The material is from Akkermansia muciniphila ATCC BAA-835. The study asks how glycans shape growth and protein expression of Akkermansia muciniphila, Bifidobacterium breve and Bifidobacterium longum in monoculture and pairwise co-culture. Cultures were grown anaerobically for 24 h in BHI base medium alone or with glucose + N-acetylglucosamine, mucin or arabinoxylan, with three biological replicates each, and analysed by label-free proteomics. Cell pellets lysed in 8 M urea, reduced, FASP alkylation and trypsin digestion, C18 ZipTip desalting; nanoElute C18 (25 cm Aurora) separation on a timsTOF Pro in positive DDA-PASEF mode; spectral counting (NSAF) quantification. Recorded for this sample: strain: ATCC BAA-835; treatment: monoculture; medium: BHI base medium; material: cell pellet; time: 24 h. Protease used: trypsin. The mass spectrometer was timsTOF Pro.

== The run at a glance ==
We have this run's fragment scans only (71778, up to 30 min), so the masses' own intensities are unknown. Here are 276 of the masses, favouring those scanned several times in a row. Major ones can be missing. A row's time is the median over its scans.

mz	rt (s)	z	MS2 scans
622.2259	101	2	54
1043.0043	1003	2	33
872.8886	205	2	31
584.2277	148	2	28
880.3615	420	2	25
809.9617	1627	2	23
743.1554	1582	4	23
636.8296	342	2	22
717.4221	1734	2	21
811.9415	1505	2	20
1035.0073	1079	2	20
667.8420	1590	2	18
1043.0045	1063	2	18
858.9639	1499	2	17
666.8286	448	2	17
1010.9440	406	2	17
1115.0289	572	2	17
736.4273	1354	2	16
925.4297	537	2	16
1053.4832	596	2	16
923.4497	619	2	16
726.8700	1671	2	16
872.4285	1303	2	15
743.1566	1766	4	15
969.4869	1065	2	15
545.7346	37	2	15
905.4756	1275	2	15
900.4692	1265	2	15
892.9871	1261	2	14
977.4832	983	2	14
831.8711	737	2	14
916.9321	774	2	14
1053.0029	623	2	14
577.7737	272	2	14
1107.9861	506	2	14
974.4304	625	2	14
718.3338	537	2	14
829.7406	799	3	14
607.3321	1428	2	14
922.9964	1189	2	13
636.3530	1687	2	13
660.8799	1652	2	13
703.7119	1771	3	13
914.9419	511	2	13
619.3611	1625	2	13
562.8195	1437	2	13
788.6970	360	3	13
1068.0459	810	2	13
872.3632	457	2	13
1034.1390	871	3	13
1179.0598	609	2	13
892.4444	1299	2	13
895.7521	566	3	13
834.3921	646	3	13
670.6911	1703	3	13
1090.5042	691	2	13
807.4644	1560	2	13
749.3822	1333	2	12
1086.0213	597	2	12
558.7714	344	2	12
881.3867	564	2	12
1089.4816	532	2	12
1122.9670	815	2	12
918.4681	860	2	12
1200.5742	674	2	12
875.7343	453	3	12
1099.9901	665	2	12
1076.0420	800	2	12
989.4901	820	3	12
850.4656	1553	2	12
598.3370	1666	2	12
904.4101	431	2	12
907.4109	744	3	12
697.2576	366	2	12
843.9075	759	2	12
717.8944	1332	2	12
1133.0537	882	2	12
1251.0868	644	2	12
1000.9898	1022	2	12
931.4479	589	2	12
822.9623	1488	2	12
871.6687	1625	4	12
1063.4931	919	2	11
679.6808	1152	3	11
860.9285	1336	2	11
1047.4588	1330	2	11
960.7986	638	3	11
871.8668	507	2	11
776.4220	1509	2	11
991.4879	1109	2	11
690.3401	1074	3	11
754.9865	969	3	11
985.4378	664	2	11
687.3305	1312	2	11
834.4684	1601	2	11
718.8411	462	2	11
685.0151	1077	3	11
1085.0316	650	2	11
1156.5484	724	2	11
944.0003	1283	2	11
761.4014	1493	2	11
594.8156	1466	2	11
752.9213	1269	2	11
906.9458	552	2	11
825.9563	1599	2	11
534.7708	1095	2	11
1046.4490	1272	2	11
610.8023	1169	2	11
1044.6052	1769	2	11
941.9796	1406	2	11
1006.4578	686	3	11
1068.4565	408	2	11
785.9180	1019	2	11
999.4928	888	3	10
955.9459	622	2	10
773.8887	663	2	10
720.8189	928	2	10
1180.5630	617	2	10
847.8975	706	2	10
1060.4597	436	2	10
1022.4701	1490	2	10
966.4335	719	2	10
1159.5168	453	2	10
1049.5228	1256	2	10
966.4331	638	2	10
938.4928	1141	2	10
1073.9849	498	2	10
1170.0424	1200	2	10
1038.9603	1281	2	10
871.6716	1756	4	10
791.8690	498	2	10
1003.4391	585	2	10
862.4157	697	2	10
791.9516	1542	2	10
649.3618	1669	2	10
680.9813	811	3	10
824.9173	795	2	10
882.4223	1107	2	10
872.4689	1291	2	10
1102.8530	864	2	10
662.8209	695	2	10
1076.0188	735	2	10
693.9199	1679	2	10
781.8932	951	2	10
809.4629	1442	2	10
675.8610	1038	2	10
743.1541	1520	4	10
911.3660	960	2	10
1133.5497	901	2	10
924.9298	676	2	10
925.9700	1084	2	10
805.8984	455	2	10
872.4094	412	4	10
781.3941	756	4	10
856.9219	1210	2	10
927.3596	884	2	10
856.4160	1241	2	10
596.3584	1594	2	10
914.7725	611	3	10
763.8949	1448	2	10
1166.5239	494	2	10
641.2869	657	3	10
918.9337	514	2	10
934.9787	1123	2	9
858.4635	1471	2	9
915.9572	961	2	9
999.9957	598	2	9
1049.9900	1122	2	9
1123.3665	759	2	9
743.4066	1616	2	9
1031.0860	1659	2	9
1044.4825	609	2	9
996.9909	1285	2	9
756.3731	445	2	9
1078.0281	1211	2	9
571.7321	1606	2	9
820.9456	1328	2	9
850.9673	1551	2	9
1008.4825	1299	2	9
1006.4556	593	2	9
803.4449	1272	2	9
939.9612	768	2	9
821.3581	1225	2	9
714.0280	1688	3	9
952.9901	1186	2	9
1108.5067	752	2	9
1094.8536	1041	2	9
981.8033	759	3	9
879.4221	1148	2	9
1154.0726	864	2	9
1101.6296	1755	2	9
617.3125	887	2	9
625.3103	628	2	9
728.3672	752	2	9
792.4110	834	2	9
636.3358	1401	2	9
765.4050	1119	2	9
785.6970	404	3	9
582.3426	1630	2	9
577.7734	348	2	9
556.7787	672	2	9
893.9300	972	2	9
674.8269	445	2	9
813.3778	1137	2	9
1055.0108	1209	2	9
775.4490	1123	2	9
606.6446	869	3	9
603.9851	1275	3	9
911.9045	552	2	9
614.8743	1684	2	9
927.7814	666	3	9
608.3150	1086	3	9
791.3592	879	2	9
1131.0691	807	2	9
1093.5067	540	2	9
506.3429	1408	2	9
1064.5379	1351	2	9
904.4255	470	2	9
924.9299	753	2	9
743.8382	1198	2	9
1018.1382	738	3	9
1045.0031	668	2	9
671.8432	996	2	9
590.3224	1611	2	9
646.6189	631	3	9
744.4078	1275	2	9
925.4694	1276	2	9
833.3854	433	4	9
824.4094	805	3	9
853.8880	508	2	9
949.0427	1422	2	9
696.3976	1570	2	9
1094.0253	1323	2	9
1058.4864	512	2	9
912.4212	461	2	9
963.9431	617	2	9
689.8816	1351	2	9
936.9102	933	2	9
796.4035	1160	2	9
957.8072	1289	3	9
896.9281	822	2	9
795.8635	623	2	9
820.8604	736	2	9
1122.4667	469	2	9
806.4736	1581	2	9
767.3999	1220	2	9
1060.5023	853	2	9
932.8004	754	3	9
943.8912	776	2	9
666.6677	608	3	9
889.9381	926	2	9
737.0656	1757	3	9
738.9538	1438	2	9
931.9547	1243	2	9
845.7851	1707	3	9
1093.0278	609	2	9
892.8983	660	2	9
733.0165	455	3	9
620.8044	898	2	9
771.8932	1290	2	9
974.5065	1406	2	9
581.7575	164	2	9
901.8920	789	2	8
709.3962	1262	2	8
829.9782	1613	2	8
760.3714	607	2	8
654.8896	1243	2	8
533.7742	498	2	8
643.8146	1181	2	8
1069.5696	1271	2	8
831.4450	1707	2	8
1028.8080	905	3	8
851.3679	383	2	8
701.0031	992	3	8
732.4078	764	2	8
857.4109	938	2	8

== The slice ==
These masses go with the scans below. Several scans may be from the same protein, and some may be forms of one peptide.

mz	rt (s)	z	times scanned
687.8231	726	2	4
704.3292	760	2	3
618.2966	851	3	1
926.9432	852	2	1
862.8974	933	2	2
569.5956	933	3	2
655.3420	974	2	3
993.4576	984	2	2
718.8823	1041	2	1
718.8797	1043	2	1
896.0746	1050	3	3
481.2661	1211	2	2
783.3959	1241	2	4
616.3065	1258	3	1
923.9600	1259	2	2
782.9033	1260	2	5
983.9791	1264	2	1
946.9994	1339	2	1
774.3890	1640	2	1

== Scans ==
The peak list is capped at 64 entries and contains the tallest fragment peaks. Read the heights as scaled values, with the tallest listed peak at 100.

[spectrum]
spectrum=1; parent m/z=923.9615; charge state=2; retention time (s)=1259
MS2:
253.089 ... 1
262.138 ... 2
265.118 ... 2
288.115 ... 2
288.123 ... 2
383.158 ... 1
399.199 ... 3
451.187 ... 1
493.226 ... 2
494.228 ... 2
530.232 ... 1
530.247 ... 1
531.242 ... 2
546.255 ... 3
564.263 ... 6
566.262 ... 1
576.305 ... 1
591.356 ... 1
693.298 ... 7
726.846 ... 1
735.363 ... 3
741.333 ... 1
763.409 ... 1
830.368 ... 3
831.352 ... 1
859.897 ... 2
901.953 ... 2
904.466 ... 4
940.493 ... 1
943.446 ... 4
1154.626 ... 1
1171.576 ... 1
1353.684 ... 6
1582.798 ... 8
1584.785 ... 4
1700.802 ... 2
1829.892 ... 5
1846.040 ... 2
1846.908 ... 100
Possible sequences: {"TYIDALNIIHYMHDK": "99%"}
From: Formate acetyltransferase (Amuc_1543, B2ULH7)
Identified fragments: y2 at 262.138; b2 at 265.118; y3 at 399.199; b4 at 493.226; y4 at 530.232; b5-H2O at 546.255; b5 at 564.263; y5 at 693.298; y12-NH3 2+ at 726.846; y12 2+ at 735.363; y6 at 830.368; b8 at 904.466; y7 at 943.446; b10 at 1154.626; y13 at 1582.798; b14 at 1700.802; parent at 1846.908

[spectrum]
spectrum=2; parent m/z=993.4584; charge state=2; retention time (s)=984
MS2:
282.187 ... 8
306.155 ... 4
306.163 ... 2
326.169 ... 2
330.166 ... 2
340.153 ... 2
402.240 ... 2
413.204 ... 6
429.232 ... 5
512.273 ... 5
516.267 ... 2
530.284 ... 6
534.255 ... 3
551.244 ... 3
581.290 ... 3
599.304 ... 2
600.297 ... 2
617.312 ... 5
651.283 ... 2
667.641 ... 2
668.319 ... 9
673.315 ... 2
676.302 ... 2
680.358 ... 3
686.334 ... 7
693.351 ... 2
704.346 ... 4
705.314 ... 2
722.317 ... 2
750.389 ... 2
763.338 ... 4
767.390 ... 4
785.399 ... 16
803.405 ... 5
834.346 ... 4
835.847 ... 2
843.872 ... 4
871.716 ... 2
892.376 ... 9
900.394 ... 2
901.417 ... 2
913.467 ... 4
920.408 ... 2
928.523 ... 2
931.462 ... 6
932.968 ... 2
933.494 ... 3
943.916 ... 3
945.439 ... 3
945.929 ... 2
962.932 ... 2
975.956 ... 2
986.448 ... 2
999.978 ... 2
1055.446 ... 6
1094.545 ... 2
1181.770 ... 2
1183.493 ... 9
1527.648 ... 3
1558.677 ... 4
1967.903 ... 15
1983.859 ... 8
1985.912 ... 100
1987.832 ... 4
Possible sequences: {"VSIETSSVQYENDDLMR": "99%"}
From: Formate acetyltransferase (Amuc_1543, B2ULH7)
Identified fragments: b3-H2O at 282.187; y2 at 306.163; int(SIE) at 330.166; b4 at 429.232; b5-H2O at 512.273; y4-H2O at 516.267; b5 at 530.284; b6-H2O at 599.304; b6 at 617.312; y11-H2O 2+ at 676.302; b7-H2O at 686.334; b7 at 704.346; y6 at 763.338; b8-H2O at 785.399; b8 at 803.405; y14 2+ at 843.872; y7 at 892.376; y15 2+ at 900.394; b9-H2O at 913.467; b9 at 931.462; y16 2+ at 943.916; y8 at 1055.446; b10 at 1094.545; y9 at 1183.493; parent at 1985.912

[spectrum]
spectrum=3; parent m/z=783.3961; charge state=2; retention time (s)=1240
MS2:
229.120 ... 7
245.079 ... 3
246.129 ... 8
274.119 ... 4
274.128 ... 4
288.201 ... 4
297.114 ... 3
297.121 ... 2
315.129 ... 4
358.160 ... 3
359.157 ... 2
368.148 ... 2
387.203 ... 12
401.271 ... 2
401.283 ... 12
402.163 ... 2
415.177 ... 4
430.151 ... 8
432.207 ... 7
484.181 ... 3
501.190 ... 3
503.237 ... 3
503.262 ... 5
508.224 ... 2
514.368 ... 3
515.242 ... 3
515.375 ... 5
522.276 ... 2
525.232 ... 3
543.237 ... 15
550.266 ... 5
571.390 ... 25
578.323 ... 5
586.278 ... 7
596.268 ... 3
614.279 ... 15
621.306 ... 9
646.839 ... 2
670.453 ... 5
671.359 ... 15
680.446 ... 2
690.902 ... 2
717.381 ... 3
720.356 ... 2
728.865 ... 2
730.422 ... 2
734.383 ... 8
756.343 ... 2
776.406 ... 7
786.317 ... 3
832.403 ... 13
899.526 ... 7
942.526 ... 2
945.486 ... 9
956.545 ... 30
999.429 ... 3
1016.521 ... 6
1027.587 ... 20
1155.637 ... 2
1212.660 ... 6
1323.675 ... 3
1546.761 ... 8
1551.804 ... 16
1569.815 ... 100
Possible sequences: {"C(cam)LLYALN(deam)GGVDELK": "80%", "other": "20%"}
From: Formate acetyltransferase (Amuc_1543, B2ULH7), if the peptide is right
Identified fragments: a2 at 246.129; b2 at 274.119; b3 at 387.203; a4 at 522.276; b4 at 550.266; b5 at 621.306; y12 2+ at 646.839; y7 at 717.381; b6 at 734.383; y8 at 832.403; y9 at 945.486; y10 at 1016.521

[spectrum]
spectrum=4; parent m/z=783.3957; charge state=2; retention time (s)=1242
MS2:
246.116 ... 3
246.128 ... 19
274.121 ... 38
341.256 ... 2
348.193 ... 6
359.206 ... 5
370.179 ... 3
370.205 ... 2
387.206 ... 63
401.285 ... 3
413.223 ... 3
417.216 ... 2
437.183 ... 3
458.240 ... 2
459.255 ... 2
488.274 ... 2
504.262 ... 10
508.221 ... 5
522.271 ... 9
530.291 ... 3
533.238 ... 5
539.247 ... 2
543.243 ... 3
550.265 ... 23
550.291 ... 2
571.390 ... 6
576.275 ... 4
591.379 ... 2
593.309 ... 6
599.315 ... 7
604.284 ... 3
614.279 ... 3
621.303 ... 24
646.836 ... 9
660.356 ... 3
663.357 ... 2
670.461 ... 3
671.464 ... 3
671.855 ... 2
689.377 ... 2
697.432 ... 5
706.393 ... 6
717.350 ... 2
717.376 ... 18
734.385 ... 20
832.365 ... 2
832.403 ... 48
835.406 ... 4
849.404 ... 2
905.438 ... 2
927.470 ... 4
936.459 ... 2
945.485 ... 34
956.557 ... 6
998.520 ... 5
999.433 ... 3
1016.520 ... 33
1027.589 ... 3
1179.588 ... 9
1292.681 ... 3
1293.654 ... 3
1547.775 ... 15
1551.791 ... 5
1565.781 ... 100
Possible sequences: {"C(cam)LLYALN(deam)GGVDELK": "99%"}
From: Formate acetyltransferase (Amuc_1543, B2ULH7)
Identified fragments: a2 at 246.128; b2 at 274.121; int(LYA) at 348.193; a3 at 359.206; b3 at 387.206; y4 at 504.262; a4 at 522.271; b4 at 550.265; a5 at 593.309; b5 at 621.303; y12 2+ at 646.836; y6 at 660.356; a6 at 706.393; y7 at 717.376; b6 at 734.385; y8 at 832.403; b7 at 849.404; y9-H2O at 927.470; y9 at 945.485; y10-H2O at 998.520; y10 at 1016.520; y11 at 1179.588; y12 at 1292.681; parent at 1565.781

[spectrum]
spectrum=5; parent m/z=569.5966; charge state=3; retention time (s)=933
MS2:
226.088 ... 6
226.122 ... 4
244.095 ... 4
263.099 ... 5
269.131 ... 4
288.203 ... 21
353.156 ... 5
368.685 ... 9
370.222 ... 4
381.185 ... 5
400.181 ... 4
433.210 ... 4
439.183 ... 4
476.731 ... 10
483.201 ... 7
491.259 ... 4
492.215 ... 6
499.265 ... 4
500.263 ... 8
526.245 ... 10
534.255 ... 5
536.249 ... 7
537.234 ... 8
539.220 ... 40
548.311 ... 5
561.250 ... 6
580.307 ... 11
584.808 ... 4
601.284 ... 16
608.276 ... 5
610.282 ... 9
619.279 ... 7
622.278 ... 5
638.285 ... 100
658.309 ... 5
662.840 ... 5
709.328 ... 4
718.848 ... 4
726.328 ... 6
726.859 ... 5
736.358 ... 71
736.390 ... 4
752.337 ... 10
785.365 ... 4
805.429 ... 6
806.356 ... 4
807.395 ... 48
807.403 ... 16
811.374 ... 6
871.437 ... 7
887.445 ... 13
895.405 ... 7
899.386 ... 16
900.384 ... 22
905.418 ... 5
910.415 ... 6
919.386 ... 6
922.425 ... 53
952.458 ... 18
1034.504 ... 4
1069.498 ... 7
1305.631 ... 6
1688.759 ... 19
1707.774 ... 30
Possible sequences: {"THNEGVFDAYT(-h2o)SDIR": "40%", "THNEGVFDAYTS(-h2o)DIR": "30%", "THNEGVFDAYTSD(-h2o)IR": "20%"}
Same sequence; the site is what is uncertain.
From: Formate acetyltransferase (Amuc_1543, B2ULH7)
Identified fragments under the best match: int(NE) at 244.095; y2 at 288.203; b3 at 353.156; y6 2+ at 368.685; int(NEGV) at 400.181; int(EGVF) at 433.210; y9-H2O 2+ at 526.245; b5 at 539.220; b6 at 638.285; y13-NH3 2+ at 726.328; y6 at 736.358; b7 at 785.365; y7 at 807.403; b8 at 900.384; y8 at 922.425; y9 at 1069.498

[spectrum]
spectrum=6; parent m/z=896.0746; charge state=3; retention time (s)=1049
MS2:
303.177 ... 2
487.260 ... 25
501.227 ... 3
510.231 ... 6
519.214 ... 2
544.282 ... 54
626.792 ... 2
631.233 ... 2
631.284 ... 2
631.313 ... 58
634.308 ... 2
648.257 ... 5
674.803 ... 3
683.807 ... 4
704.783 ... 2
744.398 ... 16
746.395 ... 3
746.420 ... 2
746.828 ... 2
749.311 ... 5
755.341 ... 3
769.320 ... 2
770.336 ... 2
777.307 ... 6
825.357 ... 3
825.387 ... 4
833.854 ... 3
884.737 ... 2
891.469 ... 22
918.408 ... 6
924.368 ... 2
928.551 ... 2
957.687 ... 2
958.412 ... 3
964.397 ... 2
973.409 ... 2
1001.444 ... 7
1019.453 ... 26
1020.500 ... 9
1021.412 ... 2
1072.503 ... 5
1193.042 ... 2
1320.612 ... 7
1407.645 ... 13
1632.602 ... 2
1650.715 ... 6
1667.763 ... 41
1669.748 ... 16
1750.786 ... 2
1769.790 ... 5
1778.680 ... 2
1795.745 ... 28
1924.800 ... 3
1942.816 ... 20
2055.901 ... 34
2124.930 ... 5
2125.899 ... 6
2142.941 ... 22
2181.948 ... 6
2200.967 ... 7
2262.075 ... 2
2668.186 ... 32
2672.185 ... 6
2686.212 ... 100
Possible sequences: {"DFIQHNYTPYSGNEEFLSGPSQR": "99%"}
From: Formate acetyltransferase (Amuc_1543, B2ULH7)
Identified fragments: y2 at 303.177; y4 at 487.260; b8-H2O 2+ at 501.227; b8 2+ at 510.231; int(PYSGN) at 519.214; y5 at 544.282; b10-H2O 2+ at 631.284; y6 at 631.313; int(PYSGNE) at 648.257; b11-H2O 2+ at 674.803; b11 2+ at 683.807; y7 at 744.398; b6 at 755.341; b14 2+ at 833.854; y8 at 891.469; b7 at 918.408; b8-H2O at 1001.444; b8 at 1019.453; y9 at 1020.500; y12 at 1320.612; y13 at 1407.645; y15 at 1667.763; y16-H2O at 1750.786; b15 at 1795.745; b16-H2O at 1924.800; b16 at 1942.816; b17 at 2055.901; b18-H2O at 2124.930; b18-NH3 at 2125.899; b18 at 2142.941; b19-H2O at 2181.948; parent at 2686.212

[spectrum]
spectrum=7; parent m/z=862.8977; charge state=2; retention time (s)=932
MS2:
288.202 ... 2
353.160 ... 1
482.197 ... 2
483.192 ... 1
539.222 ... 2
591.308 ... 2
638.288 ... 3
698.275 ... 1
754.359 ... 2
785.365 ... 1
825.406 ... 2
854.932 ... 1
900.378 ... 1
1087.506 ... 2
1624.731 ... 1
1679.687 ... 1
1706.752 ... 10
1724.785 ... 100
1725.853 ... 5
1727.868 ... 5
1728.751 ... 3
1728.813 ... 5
Possible sequences: {"THNEGVFDAYTSDIR": "90%"}
From: Formate acetyltransferase (Amuc_1543, B2ULH7)
Identified fragments: y2 at 288.202; b3 at 353.160; b4 at 482.197; b5 at 539.222; y5 at 591.308; b6 at 638.288; y6 at 754.359; b7 at 785.365; y7 at 825.406; b8 at 900.378; y9 at 1087.506; parent at 1724.785

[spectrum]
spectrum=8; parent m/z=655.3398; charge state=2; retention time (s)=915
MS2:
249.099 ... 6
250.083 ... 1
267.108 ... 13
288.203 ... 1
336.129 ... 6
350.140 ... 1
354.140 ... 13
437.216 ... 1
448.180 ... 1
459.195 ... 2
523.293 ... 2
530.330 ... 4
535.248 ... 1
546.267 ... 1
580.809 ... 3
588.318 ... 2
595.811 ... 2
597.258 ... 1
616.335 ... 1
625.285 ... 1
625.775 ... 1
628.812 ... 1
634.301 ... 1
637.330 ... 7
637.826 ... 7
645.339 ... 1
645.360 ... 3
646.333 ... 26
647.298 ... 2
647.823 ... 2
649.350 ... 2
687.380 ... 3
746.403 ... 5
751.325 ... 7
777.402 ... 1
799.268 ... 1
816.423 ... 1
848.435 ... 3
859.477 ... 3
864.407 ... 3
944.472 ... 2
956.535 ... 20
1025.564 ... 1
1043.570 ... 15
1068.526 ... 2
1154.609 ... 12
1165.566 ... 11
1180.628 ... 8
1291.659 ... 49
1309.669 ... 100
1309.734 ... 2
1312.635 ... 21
Possible sequences: {"EHSPLTDELIR": "99%"}
From: Formate acetyltransferase (Amuc_1543, B2ULH7)
Identified fragments: b2-H2O at 249.099; b2 at 267.108; y2 at 288.203; b3-H2O at 336.129; b3 at 354.140; y4 at 530.330; b5-H2O at 546.267; y5 at 645.360; parent-H2O 2+ at 646.333; y6 at 746.403; y7 at 859.477; y8 at 956.535; y9-H2O at 1025.564; y9 at 1043.570; y10 at 1180.628; parent at 1309.669
Apparently also in the isolation window: GVPIQEAALEGAR/2 at m/z 655.86, with y7 at 687.380; y8 at 816.423; y9 at 944.472; y11 at 1154.609

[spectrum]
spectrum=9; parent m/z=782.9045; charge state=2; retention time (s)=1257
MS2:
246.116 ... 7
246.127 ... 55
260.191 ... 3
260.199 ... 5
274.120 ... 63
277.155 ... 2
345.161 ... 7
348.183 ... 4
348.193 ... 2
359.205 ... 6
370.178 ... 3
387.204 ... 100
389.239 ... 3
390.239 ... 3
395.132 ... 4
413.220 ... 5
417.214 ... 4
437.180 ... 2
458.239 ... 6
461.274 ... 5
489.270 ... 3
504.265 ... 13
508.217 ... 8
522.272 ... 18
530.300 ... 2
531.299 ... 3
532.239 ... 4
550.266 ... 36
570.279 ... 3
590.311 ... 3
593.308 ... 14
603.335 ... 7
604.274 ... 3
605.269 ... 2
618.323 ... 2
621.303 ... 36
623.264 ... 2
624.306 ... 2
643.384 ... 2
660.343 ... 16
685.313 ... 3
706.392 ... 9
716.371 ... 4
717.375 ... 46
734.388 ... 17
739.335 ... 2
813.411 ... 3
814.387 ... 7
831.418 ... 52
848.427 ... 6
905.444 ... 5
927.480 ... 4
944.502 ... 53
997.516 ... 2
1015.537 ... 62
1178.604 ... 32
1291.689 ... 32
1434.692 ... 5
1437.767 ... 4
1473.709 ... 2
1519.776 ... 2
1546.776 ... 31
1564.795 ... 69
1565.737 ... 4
Against scan 4, this peptide measures about 0.98 Da lighter. The peaks in common include scan 4's b2, b3, b4, b5, b6, y4 and y7. Moved by the same mass: scan 4's b7 to 848.427, y8 to 831.418, y9 to 944.502, y10 to 1015.537, y11 to 1178.604.
Possible sequences: {"C(cam)LLYALNGGVDELK": "99%"}
From: Formate acetyltransferase (Amuc_1543, B2ULH7)
Identified fragments: a2 at 246.127; y2 at 260.199; b2 at 274.120; int(LY) at 277.155; int(LYA) at 348.193; a3 at 359.205; b3 at 387.204; y3 at 389.239; int(LLY) at 390.239; int(LLYA) at 461.274; y4 at 504.265; a4 at 522.272; b4 at 550.266; a5 at 593.308; y5 at 603.335; b5 at 621.303; a6 at 706.392; b6-H2O at 716.371; y7 at 717.375; b6 at 734.388; y8-H2O at 813.411; y8-NH3 at 814.387; y8 at 831.418; b7 at 848.427; b8 at 905.444; y9-NH3 at 927.480; y9 at 944.502; y10-H2O at 997.516; y10 at 1015.537; y11 at 1178.604; y12 at 1291.689; parent at 1564.795

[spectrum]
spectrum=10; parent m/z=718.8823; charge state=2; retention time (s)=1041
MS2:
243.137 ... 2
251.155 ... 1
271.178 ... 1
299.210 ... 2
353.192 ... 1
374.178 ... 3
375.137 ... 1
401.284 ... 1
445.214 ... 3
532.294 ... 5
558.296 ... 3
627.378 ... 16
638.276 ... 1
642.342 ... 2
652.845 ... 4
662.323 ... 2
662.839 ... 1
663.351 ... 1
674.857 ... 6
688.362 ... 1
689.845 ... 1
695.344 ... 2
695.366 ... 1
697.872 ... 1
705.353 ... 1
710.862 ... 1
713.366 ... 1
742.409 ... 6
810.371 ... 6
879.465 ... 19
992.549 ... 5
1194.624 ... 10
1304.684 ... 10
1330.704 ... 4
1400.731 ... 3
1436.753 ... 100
Possible sequences: {"IEMALHDPEILR": "99%"}
From: Formate acetyltransferase (Amuc_1543, B2ULH7)
Identified fragments: b2 at 243.137; y2-NH3 at 271.178; b3 at 374.178; y3 at 401.284; b4 at 445.214; y9 2+ at 532.294; b5 at 558.296; y5 at 627.378; b6 at 695.344; y6 at 742.409; b7 at 810.371; y7 at 879.465; y8 at 992.549; y10 at 1194.624; parent at 1436.753

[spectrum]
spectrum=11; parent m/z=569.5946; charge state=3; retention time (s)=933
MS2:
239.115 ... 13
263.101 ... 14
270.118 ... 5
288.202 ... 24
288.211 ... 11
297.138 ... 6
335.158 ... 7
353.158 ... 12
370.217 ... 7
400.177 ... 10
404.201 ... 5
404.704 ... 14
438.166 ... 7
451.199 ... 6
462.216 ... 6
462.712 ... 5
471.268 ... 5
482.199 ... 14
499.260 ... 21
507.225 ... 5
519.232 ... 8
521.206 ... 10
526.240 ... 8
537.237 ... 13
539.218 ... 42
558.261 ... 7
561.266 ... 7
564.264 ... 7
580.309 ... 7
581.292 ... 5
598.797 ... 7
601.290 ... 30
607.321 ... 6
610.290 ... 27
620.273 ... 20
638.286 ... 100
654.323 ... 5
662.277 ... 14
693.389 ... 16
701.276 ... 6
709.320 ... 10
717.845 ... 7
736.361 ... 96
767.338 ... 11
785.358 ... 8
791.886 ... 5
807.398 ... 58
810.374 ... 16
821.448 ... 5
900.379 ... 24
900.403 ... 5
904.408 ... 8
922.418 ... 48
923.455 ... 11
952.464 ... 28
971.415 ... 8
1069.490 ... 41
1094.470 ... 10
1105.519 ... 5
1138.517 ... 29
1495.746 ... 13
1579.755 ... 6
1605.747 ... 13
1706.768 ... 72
Possible sequences: {"THNEGVFDAYT(-h2o)SDIR": "40%", "THNEGVFDAYTS(-h2o)DIR": "30%", "THNEGVFDAYTSD(-h2o)IR": "20%"}
Same sequence; the site is what is uncertain.
From: Formate acetyltransferase (Amuc_1543, B2ULH7)
Identified fragments under the best match: b2 at 239.115; int(FD) at 263.101; b5 2+ at 270.118; y2 at 288.202; b3 at 353.158; y7 2+ at 404.201; b4 at 482.199; b5-H2O at 521.206; y9-H2O 2+ at 526.240; b5 at 539.218; a6 at 610.290; b6-H2O at 620.273; b6 at 638.286; b13-H2O 2+ at 701.276; y6 at 736.361; b7-H2O at 767.338; b7 at 785.358; y7 at 807.398; b8 at 900.379; y8-H2O at 904.408; y8 at 922.418; b9 at 971.415; y9 at 1069.490; y14 at 1605.747; parent at 1706.768

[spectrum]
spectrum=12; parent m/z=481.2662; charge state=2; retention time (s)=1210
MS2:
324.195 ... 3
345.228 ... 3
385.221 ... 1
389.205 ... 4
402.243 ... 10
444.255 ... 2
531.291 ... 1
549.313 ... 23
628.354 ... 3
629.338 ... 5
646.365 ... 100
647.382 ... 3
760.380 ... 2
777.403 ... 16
Possible sequences: {"ALMPFGGLR": "99%"}
From: Formate acetyltransferase (Amuc_1543, B2ULH7)
Identified fragments: y3 at 345.228; y4-NH3 at 385.221; y7 2+ at 389.205; y4 at 402.243; y5 at 549.313; y6-NH3 at 629.338; y6 at 646.365; y7-NH3 at 760.380; y7 at 777.403

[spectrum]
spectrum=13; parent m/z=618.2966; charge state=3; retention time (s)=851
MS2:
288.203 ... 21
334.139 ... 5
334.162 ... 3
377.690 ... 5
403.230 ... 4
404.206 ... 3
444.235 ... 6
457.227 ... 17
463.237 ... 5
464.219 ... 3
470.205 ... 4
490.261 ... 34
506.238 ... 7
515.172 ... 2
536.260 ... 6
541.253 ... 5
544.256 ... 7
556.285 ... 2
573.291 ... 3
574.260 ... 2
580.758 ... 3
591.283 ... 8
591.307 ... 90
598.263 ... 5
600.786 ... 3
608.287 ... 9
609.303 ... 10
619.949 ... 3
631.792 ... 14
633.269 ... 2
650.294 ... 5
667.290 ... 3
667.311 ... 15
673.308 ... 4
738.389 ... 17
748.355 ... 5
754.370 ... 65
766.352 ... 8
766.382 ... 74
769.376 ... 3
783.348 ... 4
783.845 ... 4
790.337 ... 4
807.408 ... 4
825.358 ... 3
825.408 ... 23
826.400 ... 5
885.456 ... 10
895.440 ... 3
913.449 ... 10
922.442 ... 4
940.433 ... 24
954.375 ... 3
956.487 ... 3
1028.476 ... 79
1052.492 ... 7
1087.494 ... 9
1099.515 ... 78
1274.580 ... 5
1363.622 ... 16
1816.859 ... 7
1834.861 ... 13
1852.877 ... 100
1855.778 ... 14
Relative to scan 7, the neutral mass is about 128.09 Da heavier. The peaks in common include scan 7's y2, y5, y6, y7 and y9. Shifted by that mass: that scan's b5 to 667.311 (b6 here), b6 to 766.382 (b7 here), b7 to 913.449 (b8 here), b8 to 1028.476 (b9 here).
Possible sequences: {"KTHNEGVFDAYTSDIR": "99%"}
From: Formate acetyltransferase (Amuc_1543, B2ULH7)
Identified fragments: y2 at 288.203; int(FDA) at 334.139; b6 2+ at 334.162; y6 2+ at 377.690; y3 at 403.230; y7-H2O 2+ at 404.206; b8 2+ at 457.227; b4-H2O at 463.237; b4-NH3 at 464.219; y4 at 490.261; b10-H2O 2+ at 541.253; y9 2+ at 544.256; y5-H2O at 573.291; y5 at 591.307; b11 2+ at 631.792; b6-NH3 at 650.294; b6 at 667.311; b12-H2O 2+ at 673.308; a7 at 738.389; y6 at 754.370; b7 at 766.382; b14 2+ at 783.348; b14 2+ isotope at 783.845; y7 at 825.408; a8 at 885.456; b8-H2O at 895.440; b8 at 913.449; y8 at 940.433; b9 at 1028.476; y9 at 1087.494; b10 at 1099.515; b12 at 1363.622; parent at 1852.877

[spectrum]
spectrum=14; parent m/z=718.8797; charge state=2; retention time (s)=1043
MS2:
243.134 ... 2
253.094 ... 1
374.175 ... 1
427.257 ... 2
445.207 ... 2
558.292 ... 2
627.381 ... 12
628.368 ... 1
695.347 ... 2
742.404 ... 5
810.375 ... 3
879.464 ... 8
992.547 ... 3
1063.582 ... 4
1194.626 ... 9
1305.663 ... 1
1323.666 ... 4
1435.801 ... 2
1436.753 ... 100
The same precursor as scan 10 and at about the same time. The peaks in common include scan 10's b5, b6, b7, y5, y6, y7, y8 and y10.
Possible sequences: {"IEMALHDPEILR": "99%"}
From: Formate acetyltransferase (Amuc_1543, B2ULH7)
Identified fragments: b2 at 243.134; b3 at 374.175; b4 at 445.207; b5 at 558.292; y5 at 627.381; b6 at 695.347; y6 at 742.404; b7 at 810.375; y7 at 879.464; y8 at 992.547; y9 at 1063.582; y10 at 1194.626; y11-H2O at 1305.663; y11 at 1323.666; parent at 1436.753

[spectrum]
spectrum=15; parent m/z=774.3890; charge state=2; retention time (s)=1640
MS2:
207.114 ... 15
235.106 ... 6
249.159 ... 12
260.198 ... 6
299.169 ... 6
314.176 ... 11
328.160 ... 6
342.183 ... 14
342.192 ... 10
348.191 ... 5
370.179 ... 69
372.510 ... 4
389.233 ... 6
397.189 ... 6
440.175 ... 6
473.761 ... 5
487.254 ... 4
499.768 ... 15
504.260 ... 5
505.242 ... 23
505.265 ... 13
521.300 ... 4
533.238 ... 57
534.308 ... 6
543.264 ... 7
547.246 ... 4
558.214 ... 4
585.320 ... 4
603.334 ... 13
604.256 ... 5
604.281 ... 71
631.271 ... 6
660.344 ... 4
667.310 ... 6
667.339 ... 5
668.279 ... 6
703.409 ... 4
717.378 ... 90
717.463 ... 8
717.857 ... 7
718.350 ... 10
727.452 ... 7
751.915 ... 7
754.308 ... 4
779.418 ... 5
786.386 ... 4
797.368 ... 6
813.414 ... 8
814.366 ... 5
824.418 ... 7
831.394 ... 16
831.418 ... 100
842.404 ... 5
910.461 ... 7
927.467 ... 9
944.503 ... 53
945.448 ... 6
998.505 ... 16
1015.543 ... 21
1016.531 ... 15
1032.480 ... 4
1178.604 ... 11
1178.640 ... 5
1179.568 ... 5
Against scan 9, the neutral mass is about 17.03 Da lighter. Recurring here: scan 9's y2, y3, y4, y5, y9, y10 and y11. Shifted by that mass: scan 9's b3 to 370.179, b4 to 533.238, b5 to 604.281.
Possible sequences: {"C(pyrocam)LLYALNGGVDELK": "70%", "other": "30%"}
From: Formate acetyltransferase (Amuc_1543, B2ULH7), if the peptide is right
Identified fragments: int(YA-CO) at 207.114; int(YA) at 235.106; y2 at 260.198; int(ALN) at 299.169; int(NGGV) at 328.160; a3 at 342.183; int(LYA) at 348.191; b3 at 370.179; y3 at 389.233; y10-NH3 2+ at 499.768; y4 at 504.260; b4 at 533.238; y5-H2O at 585.320; y5 at 603.334; b5 at 604.281; y6 at 660.344; b6 at 717.378; y8-H2O at 813.414; b7-NH3 at 814.366; b7 at 831.418; y9-NH3 at 927.467; y9 at 944.503; b9 at 945.448; y10-NH3 at 998.505; y10 at 1015.543; y11 at 1178.604

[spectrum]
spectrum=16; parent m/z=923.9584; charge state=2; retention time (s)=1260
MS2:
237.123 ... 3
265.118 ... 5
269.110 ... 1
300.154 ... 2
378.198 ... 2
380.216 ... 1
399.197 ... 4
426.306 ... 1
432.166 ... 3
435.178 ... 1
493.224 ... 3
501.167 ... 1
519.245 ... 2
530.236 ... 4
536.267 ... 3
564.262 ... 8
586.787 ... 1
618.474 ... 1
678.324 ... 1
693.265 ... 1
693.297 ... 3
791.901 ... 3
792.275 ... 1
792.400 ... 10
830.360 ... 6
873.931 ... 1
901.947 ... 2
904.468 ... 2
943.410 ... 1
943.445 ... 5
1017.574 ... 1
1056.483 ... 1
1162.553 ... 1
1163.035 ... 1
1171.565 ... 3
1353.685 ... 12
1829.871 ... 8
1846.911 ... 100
The same precursor as scan 1 and at about the same time. Recurring here: that scan's b4, b5, b8, y3, y4, y5, y6 and y7.
Possible sequences: {"TYIDALNIIHYMHDK": "99%"}
From: Formate acetyltransferase (Amuc_1543, B2ULH7)
Identified fragments: a2 at 237.123; b2 at 265.118; int(IDA) at 300.154; b3 at 378.198; y3 at 399.197; int(HYM) at 432.166; b4 at 493.224; y4 at 530.236; a5 at 536.267; b5 at 564.262; y5 at 693.297; y13 2+ at 791.901; y6 at 830.360; b8 at 904.468; y7 at 943.445; b9 at 1017.574; parent at 1846.911

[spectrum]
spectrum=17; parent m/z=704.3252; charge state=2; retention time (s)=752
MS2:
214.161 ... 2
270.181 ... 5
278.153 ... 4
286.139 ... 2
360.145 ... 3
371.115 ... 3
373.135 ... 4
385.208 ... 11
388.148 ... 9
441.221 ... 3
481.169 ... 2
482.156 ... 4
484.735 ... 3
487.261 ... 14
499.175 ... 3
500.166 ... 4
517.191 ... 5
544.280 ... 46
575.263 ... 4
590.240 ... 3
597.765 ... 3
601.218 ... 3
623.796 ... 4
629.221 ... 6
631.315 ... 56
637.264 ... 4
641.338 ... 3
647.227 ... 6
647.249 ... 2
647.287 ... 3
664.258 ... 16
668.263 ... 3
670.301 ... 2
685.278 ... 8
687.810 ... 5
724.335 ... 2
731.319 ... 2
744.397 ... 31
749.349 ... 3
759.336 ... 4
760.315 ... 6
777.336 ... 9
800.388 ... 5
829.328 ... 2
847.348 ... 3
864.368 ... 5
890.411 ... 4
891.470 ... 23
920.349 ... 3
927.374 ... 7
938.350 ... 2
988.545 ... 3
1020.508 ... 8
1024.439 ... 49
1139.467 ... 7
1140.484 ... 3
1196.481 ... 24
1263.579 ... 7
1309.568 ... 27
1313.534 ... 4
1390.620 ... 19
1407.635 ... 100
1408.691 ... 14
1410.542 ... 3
Against scan 6, the neutral mass is about 1278.57 Da lighter. Shared peaks include scan 6's y4, y5, y6, y7, y8 and y9. Shifted by that mass: that scan's b15 to 517.191 (b5 here), b16 to 664.258 (b6 here), b17 to 777.336 (b7 here), b18 to 864.368 (b8 here).
Possible sequences: {"SGNEEFLSGPSQR": "99%"}
From: Formate acetyltransferase (Amuc_1543, B2ULH7)
Identified fragments: b4-NH3 at 371.115; int(NEE) at 373.135; b4 at 388.148; y4 at 487.261; b5-H2O at 499.175; b5-NH3 at 500.166; b5 at 517.191; y5 at 544.280; y11-NH3 2+ at 623.796; y6 at 631.315; b6-NH3 at 647.227; b6 at 664.258; y7 at 744.397; a7 at 749.349; b7-H2O at 759.336; b7-NH3 at 760.315; b7 at 777.336; b8-NH3 at 847.348; b8 at 864.368; y8 at 891.470; y9 at 1020.508; y11 at 1263.579

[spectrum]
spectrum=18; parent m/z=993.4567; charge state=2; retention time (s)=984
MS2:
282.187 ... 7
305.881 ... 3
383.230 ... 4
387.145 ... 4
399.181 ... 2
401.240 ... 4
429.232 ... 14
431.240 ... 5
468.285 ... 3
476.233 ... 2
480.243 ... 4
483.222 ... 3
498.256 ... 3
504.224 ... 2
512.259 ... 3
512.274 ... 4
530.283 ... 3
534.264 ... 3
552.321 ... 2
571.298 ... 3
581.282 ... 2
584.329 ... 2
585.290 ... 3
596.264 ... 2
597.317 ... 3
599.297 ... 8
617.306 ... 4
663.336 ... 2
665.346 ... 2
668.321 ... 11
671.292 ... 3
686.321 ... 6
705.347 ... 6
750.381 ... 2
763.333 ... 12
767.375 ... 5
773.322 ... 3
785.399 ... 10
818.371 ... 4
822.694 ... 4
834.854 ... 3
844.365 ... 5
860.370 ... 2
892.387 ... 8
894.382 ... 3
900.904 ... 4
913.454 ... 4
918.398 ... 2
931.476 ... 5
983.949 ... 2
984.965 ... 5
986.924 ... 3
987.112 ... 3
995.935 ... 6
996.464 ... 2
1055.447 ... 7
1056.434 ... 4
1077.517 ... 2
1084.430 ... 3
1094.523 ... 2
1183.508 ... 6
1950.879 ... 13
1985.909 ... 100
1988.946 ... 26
Same precursor as scan 2 and at about the same time. Shared peaks include scan 2's b5, b6, b9, b10, y6, y7, y8 and y9.
Possible sequences: {"VSIETSSVQYENDDLMR": "99%"}
From: Formate acetyltransferase (Amuc_1543, B2ULH7)
Identified fragments: a4 at 401.240; b4 at 429.232; b5-H2O at 512.274; b5 at 530.283; y4 at 534.264; b6-H2O at 599.297; b6 at 617.306; y6 at 763.333; b8-H2O at 785.399; y14-H2O 2+ at 834.854; y7 at 892.387; b9-H2O at 913.454; b9 at 931.476; parent-NH3 2+ at 984.965; y8 at 1055.447; b10-NH3 at 1077.517; b10 at 1094.523; y9 at 1183.508; parent at 1985.909

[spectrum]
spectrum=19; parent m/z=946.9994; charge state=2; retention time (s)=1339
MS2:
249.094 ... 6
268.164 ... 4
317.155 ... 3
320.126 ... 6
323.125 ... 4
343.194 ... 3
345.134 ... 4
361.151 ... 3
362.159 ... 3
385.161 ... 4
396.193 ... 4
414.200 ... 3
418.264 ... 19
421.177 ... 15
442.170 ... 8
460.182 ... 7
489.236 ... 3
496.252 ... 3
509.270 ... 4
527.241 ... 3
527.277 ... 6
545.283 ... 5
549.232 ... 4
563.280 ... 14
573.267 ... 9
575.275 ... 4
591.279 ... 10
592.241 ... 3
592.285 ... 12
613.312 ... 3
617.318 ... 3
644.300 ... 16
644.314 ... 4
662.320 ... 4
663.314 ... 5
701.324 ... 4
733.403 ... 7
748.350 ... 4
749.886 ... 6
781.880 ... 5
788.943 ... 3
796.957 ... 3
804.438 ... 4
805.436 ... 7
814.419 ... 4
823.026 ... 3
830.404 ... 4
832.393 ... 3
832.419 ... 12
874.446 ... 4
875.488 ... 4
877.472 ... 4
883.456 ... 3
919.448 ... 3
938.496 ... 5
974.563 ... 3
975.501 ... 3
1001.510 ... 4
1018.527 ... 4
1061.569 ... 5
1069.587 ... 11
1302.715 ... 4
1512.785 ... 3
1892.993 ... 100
Possible sequences: {"TM(ox)ATGIAGLSVAADSLSAIK": "99%"}
From: Formate acetyltransferase (Amuc_1543, B2ULH7)
Identified fragments: b2 at 249.094; b3 at 320.126; int(ATGI) at 343.194; y4 at 418.264; b4 at 421.177; b5-H2O at 460.182; b6-CH4SO at 527.277; a6 at 563.280; b6-H2O at 573.267; b6 at 591.279; b7-H2O at 644.314; b7 at 662.320; b8-H2O at 701.324; y7 at 733.403; y8 at 804.438; b9-H2O at 814.419; b9 at 832.419; y9 at 875.488; b10 at 919.448; parent-NH3 2+ at 938.496; y10 at 974.563; b11 at 1018.527; y11 at 1061.569; y14 at 1302.715; parent at 1892.993

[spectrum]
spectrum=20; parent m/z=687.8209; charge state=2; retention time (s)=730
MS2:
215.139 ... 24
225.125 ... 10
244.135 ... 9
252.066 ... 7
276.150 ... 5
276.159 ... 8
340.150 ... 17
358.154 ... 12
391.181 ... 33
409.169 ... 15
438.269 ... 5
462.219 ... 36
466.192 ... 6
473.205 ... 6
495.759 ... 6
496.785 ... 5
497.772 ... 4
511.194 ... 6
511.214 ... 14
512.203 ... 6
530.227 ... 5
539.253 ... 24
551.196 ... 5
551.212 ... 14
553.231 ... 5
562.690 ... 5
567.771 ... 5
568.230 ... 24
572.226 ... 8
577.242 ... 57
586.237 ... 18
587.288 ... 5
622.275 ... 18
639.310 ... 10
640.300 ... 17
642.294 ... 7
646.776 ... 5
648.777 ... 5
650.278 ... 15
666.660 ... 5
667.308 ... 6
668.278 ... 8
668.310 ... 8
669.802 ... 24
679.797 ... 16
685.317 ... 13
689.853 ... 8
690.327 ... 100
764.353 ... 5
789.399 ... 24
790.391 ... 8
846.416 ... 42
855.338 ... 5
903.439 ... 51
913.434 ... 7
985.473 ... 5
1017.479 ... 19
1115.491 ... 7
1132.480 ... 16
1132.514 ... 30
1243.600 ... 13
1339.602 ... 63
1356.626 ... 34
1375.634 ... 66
Possible sequences: {"EIDNGGVLDADEK": "99%"}
From: Formate acetyltransferase (Amuc_1543, B2ULH7)
Identified fragments: a2 at 215.139; b2-H2O at 225.125; y2 at 276.159; b3-H2O at 340.150; b3 at 358.154; y3 at 391.181; y4 at 462.219; b5-H2O at 511.214; b5-NH3 at 512.203; b6-H2O at 568.230; y5 at 577.242; b6 at 586.237; b7-H2O at 667.308; b7-NH3 at 668.278; b7 at 685.317; y6 at 690.327; y7 at 789.399; y8 at 846.416; y9 at 903.439; b9 at 913.434; y10 at 1017.479; y11-NH3 at 1115.491; y11 at 1132.514

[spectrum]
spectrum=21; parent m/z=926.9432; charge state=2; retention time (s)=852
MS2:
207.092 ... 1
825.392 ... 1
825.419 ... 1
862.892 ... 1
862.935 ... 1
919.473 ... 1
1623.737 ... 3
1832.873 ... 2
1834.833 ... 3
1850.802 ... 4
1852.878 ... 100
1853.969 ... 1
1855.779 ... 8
Possible sequences: {"KTHNEGVFDAYTSDIR": "60%", "other": "40%"}
From: Formate acetyltransferase (Amuc_1543, B2ULH7), if the peptide is right
Identified fragments: y7 at 825.419; y15 2+ at 862.892; y14 at 1623.737; parent at 1852.878

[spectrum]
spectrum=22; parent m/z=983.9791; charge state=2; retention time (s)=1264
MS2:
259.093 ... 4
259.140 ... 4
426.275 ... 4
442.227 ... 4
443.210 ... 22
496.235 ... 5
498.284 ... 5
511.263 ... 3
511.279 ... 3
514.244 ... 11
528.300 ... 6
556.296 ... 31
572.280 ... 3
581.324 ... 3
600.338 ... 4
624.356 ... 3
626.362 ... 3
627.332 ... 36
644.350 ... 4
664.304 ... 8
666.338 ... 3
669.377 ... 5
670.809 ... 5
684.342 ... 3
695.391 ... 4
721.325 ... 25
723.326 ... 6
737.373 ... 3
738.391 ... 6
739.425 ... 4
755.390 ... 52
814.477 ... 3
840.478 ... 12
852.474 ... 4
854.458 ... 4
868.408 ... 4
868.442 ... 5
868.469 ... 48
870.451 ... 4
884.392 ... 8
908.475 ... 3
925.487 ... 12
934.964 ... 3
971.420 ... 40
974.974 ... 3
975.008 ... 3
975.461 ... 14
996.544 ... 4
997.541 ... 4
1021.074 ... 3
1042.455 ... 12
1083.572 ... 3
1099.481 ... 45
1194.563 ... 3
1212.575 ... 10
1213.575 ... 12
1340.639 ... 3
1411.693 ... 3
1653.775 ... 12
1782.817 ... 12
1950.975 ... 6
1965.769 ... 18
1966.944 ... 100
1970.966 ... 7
Possible sequences: {"ALEELAQLGASYGC(cam)DLTR": "99%"}
From: Formate acetyltransferase (Amuc_1543, B2ULH7)
Identified fragments: int(EE) at 259.093; y2-NH3 at 259.140; int(ELAQ) at 442.227; b4 at 443.210; a5 at 528.300; b5 at 556.296; b6 at 627.332; y5 at 664.304; y12 2+ at 670.809; y6 at 721.325; b7-H2O at 737.373; b7 at 755.390; a8 at 840.478; b8 at 868.469; y7 at 884.392; b9-NH3 at 908.475; b9 at 925.487; y8 at 971.420; parent-H2O 2+ at 974.974; parent-NH3 2+ at 975.461; b10 at 996.544; b10 isotope at 997.541; y9 at 1042.455; b11 at 1083.572; y10 at 1099.481; y11-H2O at 1194.563; y11 at 1212.575; y11 isotope at 1213.575; y12 at 1340.639; y15 at 1653.775; y16 at 1782.817; parent at 1966.944

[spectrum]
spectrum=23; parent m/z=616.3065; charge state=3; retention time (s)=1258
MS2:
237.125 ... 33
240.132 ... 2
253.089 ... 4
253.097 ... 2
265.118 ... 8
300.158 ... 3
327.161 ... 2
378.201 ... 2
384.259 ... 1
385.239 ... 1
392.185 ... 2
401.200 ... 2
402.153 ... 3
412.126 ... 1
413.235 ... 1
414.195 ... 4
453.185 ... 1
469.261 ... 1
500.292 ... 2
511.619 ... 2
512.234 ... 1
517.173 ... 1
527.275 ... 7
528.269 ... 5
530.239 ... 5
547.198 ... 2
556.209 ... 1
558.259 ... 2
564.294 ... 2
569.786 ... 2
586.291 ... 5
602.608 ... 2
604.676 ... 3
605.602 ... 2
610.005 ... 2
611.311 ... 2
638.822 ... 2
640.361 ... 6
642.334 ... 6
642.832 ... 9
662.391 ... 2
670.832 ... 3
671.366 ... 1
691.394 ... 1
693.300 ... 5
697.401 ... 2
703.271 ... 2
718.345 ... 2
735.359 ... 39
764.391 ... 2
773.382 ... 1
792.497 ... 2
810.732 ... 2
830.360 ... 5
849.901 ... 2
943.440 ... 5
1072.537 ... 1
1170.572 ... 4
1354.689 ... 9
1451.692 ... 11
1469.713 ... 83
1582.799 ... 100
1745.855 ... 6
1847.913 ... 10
Same neutral mass as scan 16, at another charge and at about the same time. Shared peaks include that scan's b2, b3, y4, y5, y6 and y7.
Possible sequences: {"TYIDALNIIHYMHDK": "99%"}
From: Formate acetyltransferase (Amuc_1543, B2ULH7)
Identified fragments: a2 at 237.125; b2 at 265.118; b3 at 378.201; int(IDAL) at 413.235; int(DALN) at 414.195; y4-H2O at 512.234; y13 3+ at 528.269; y4 at 530.239; int(YMHD) at 547.198; y10 2+ at 642.334; y5 at 693.300; y12 2+ at 735.359; b7-H2O at 773.382; y6 at 830.360; y7 at 943.440; y9 at 1170.572; y11 at 1354.689; y12-H2O at 1451.692; y12 at 1469.713; y13 at 1582.799; y14 at 1745.855

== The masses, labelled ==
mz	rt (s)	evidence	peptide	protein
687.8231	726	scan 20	EIDNGGVLDADEK	Formate acetyltransferase (B2ULH7)
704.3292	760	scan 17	SGNEEFLSGPSQR	Formate acetyltransferase (B2ULH7)
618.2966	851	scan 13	KTHNEGVFDAYTSDIR	Formate acetyltransferase (B2ULH7)
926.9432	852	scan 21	KTHNEGVFDAYTSDIR (uncertain)	Formate acetyltransferase (B2ULH7), if the peptide is right
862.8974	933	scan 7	THNEGVFDAYTSDIR	Formate acetyltransferase (B2ULH7)
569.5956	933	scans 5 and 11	THNEGVFDAYT(-h2o)SDIR (site uncertain)	Formate acetyltransferase (B2ULH7)
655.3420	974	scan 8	EHSPLTDELIR	Formate acetyltransferase (B2ULH7)
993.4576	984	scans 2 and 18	VSIETSSVQYENDDLMR	Formate acetyltransferase (B2ULH7)
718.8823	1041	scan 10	IEMALHDPEILR	Formate acetyltransferase (B2ULH7)
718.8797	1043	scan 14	IEMALHDPEILR	Formate acetyltransferase (B2ULH7)
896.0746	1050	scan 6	DFIQHNYTPYSGNEEFLSGPSQR	Formate acetyltransferase (B2ULH7)
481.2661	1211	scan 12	ALMPFGGLR	Formate acetyltransferase (B2ULH7)
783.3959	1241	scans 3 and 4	C(cam)LLYALN(deam)GGVDELK	Formate acetyltransferase (B2ULH7)
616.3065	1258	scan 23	TYIDALNIIHYMHDK	Formate acetyltransferase (B2ULH7)
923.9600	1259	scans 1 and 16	TYIDALNIIHYMHDK	Formate acetyltransferase (B2ULH7)
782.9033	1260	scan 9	C(cam)LLYALNGGVDELK	Formate acetyltransferase (B2ULH7)
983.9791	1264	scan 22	ALEELAQLGASYGC(cam)DLTR	Formate acetyltransferase (B2ULH7)
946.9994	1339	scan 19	TM(ox)ATGIAGLSVAADSLSAIK	Formate acetyltransferase (B2ULH7)
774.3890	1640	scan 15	C(pyrocam)LLYALNGGVDELK (uncertain)	Formate acetyltransferase (B2ULH7), if the peptide is right

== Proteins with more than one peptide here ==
- Scans 1, 2, 4, 5, 6, 7, 8, 9, 10, 11, 12, 13, 14, 16, 17, 18, 19, 20, 22 and 23: 13 peptides of Formate acetyltransferase (Amuc_1543, B2ULH7). These scans cover residues 34-56, 71-83, 115-123, 149-164, 211-221, 232-249, 393-409, 443-456, 491-505 and 511-542 of its 755 residues. Scans 3, 15 and 21 may belong here too.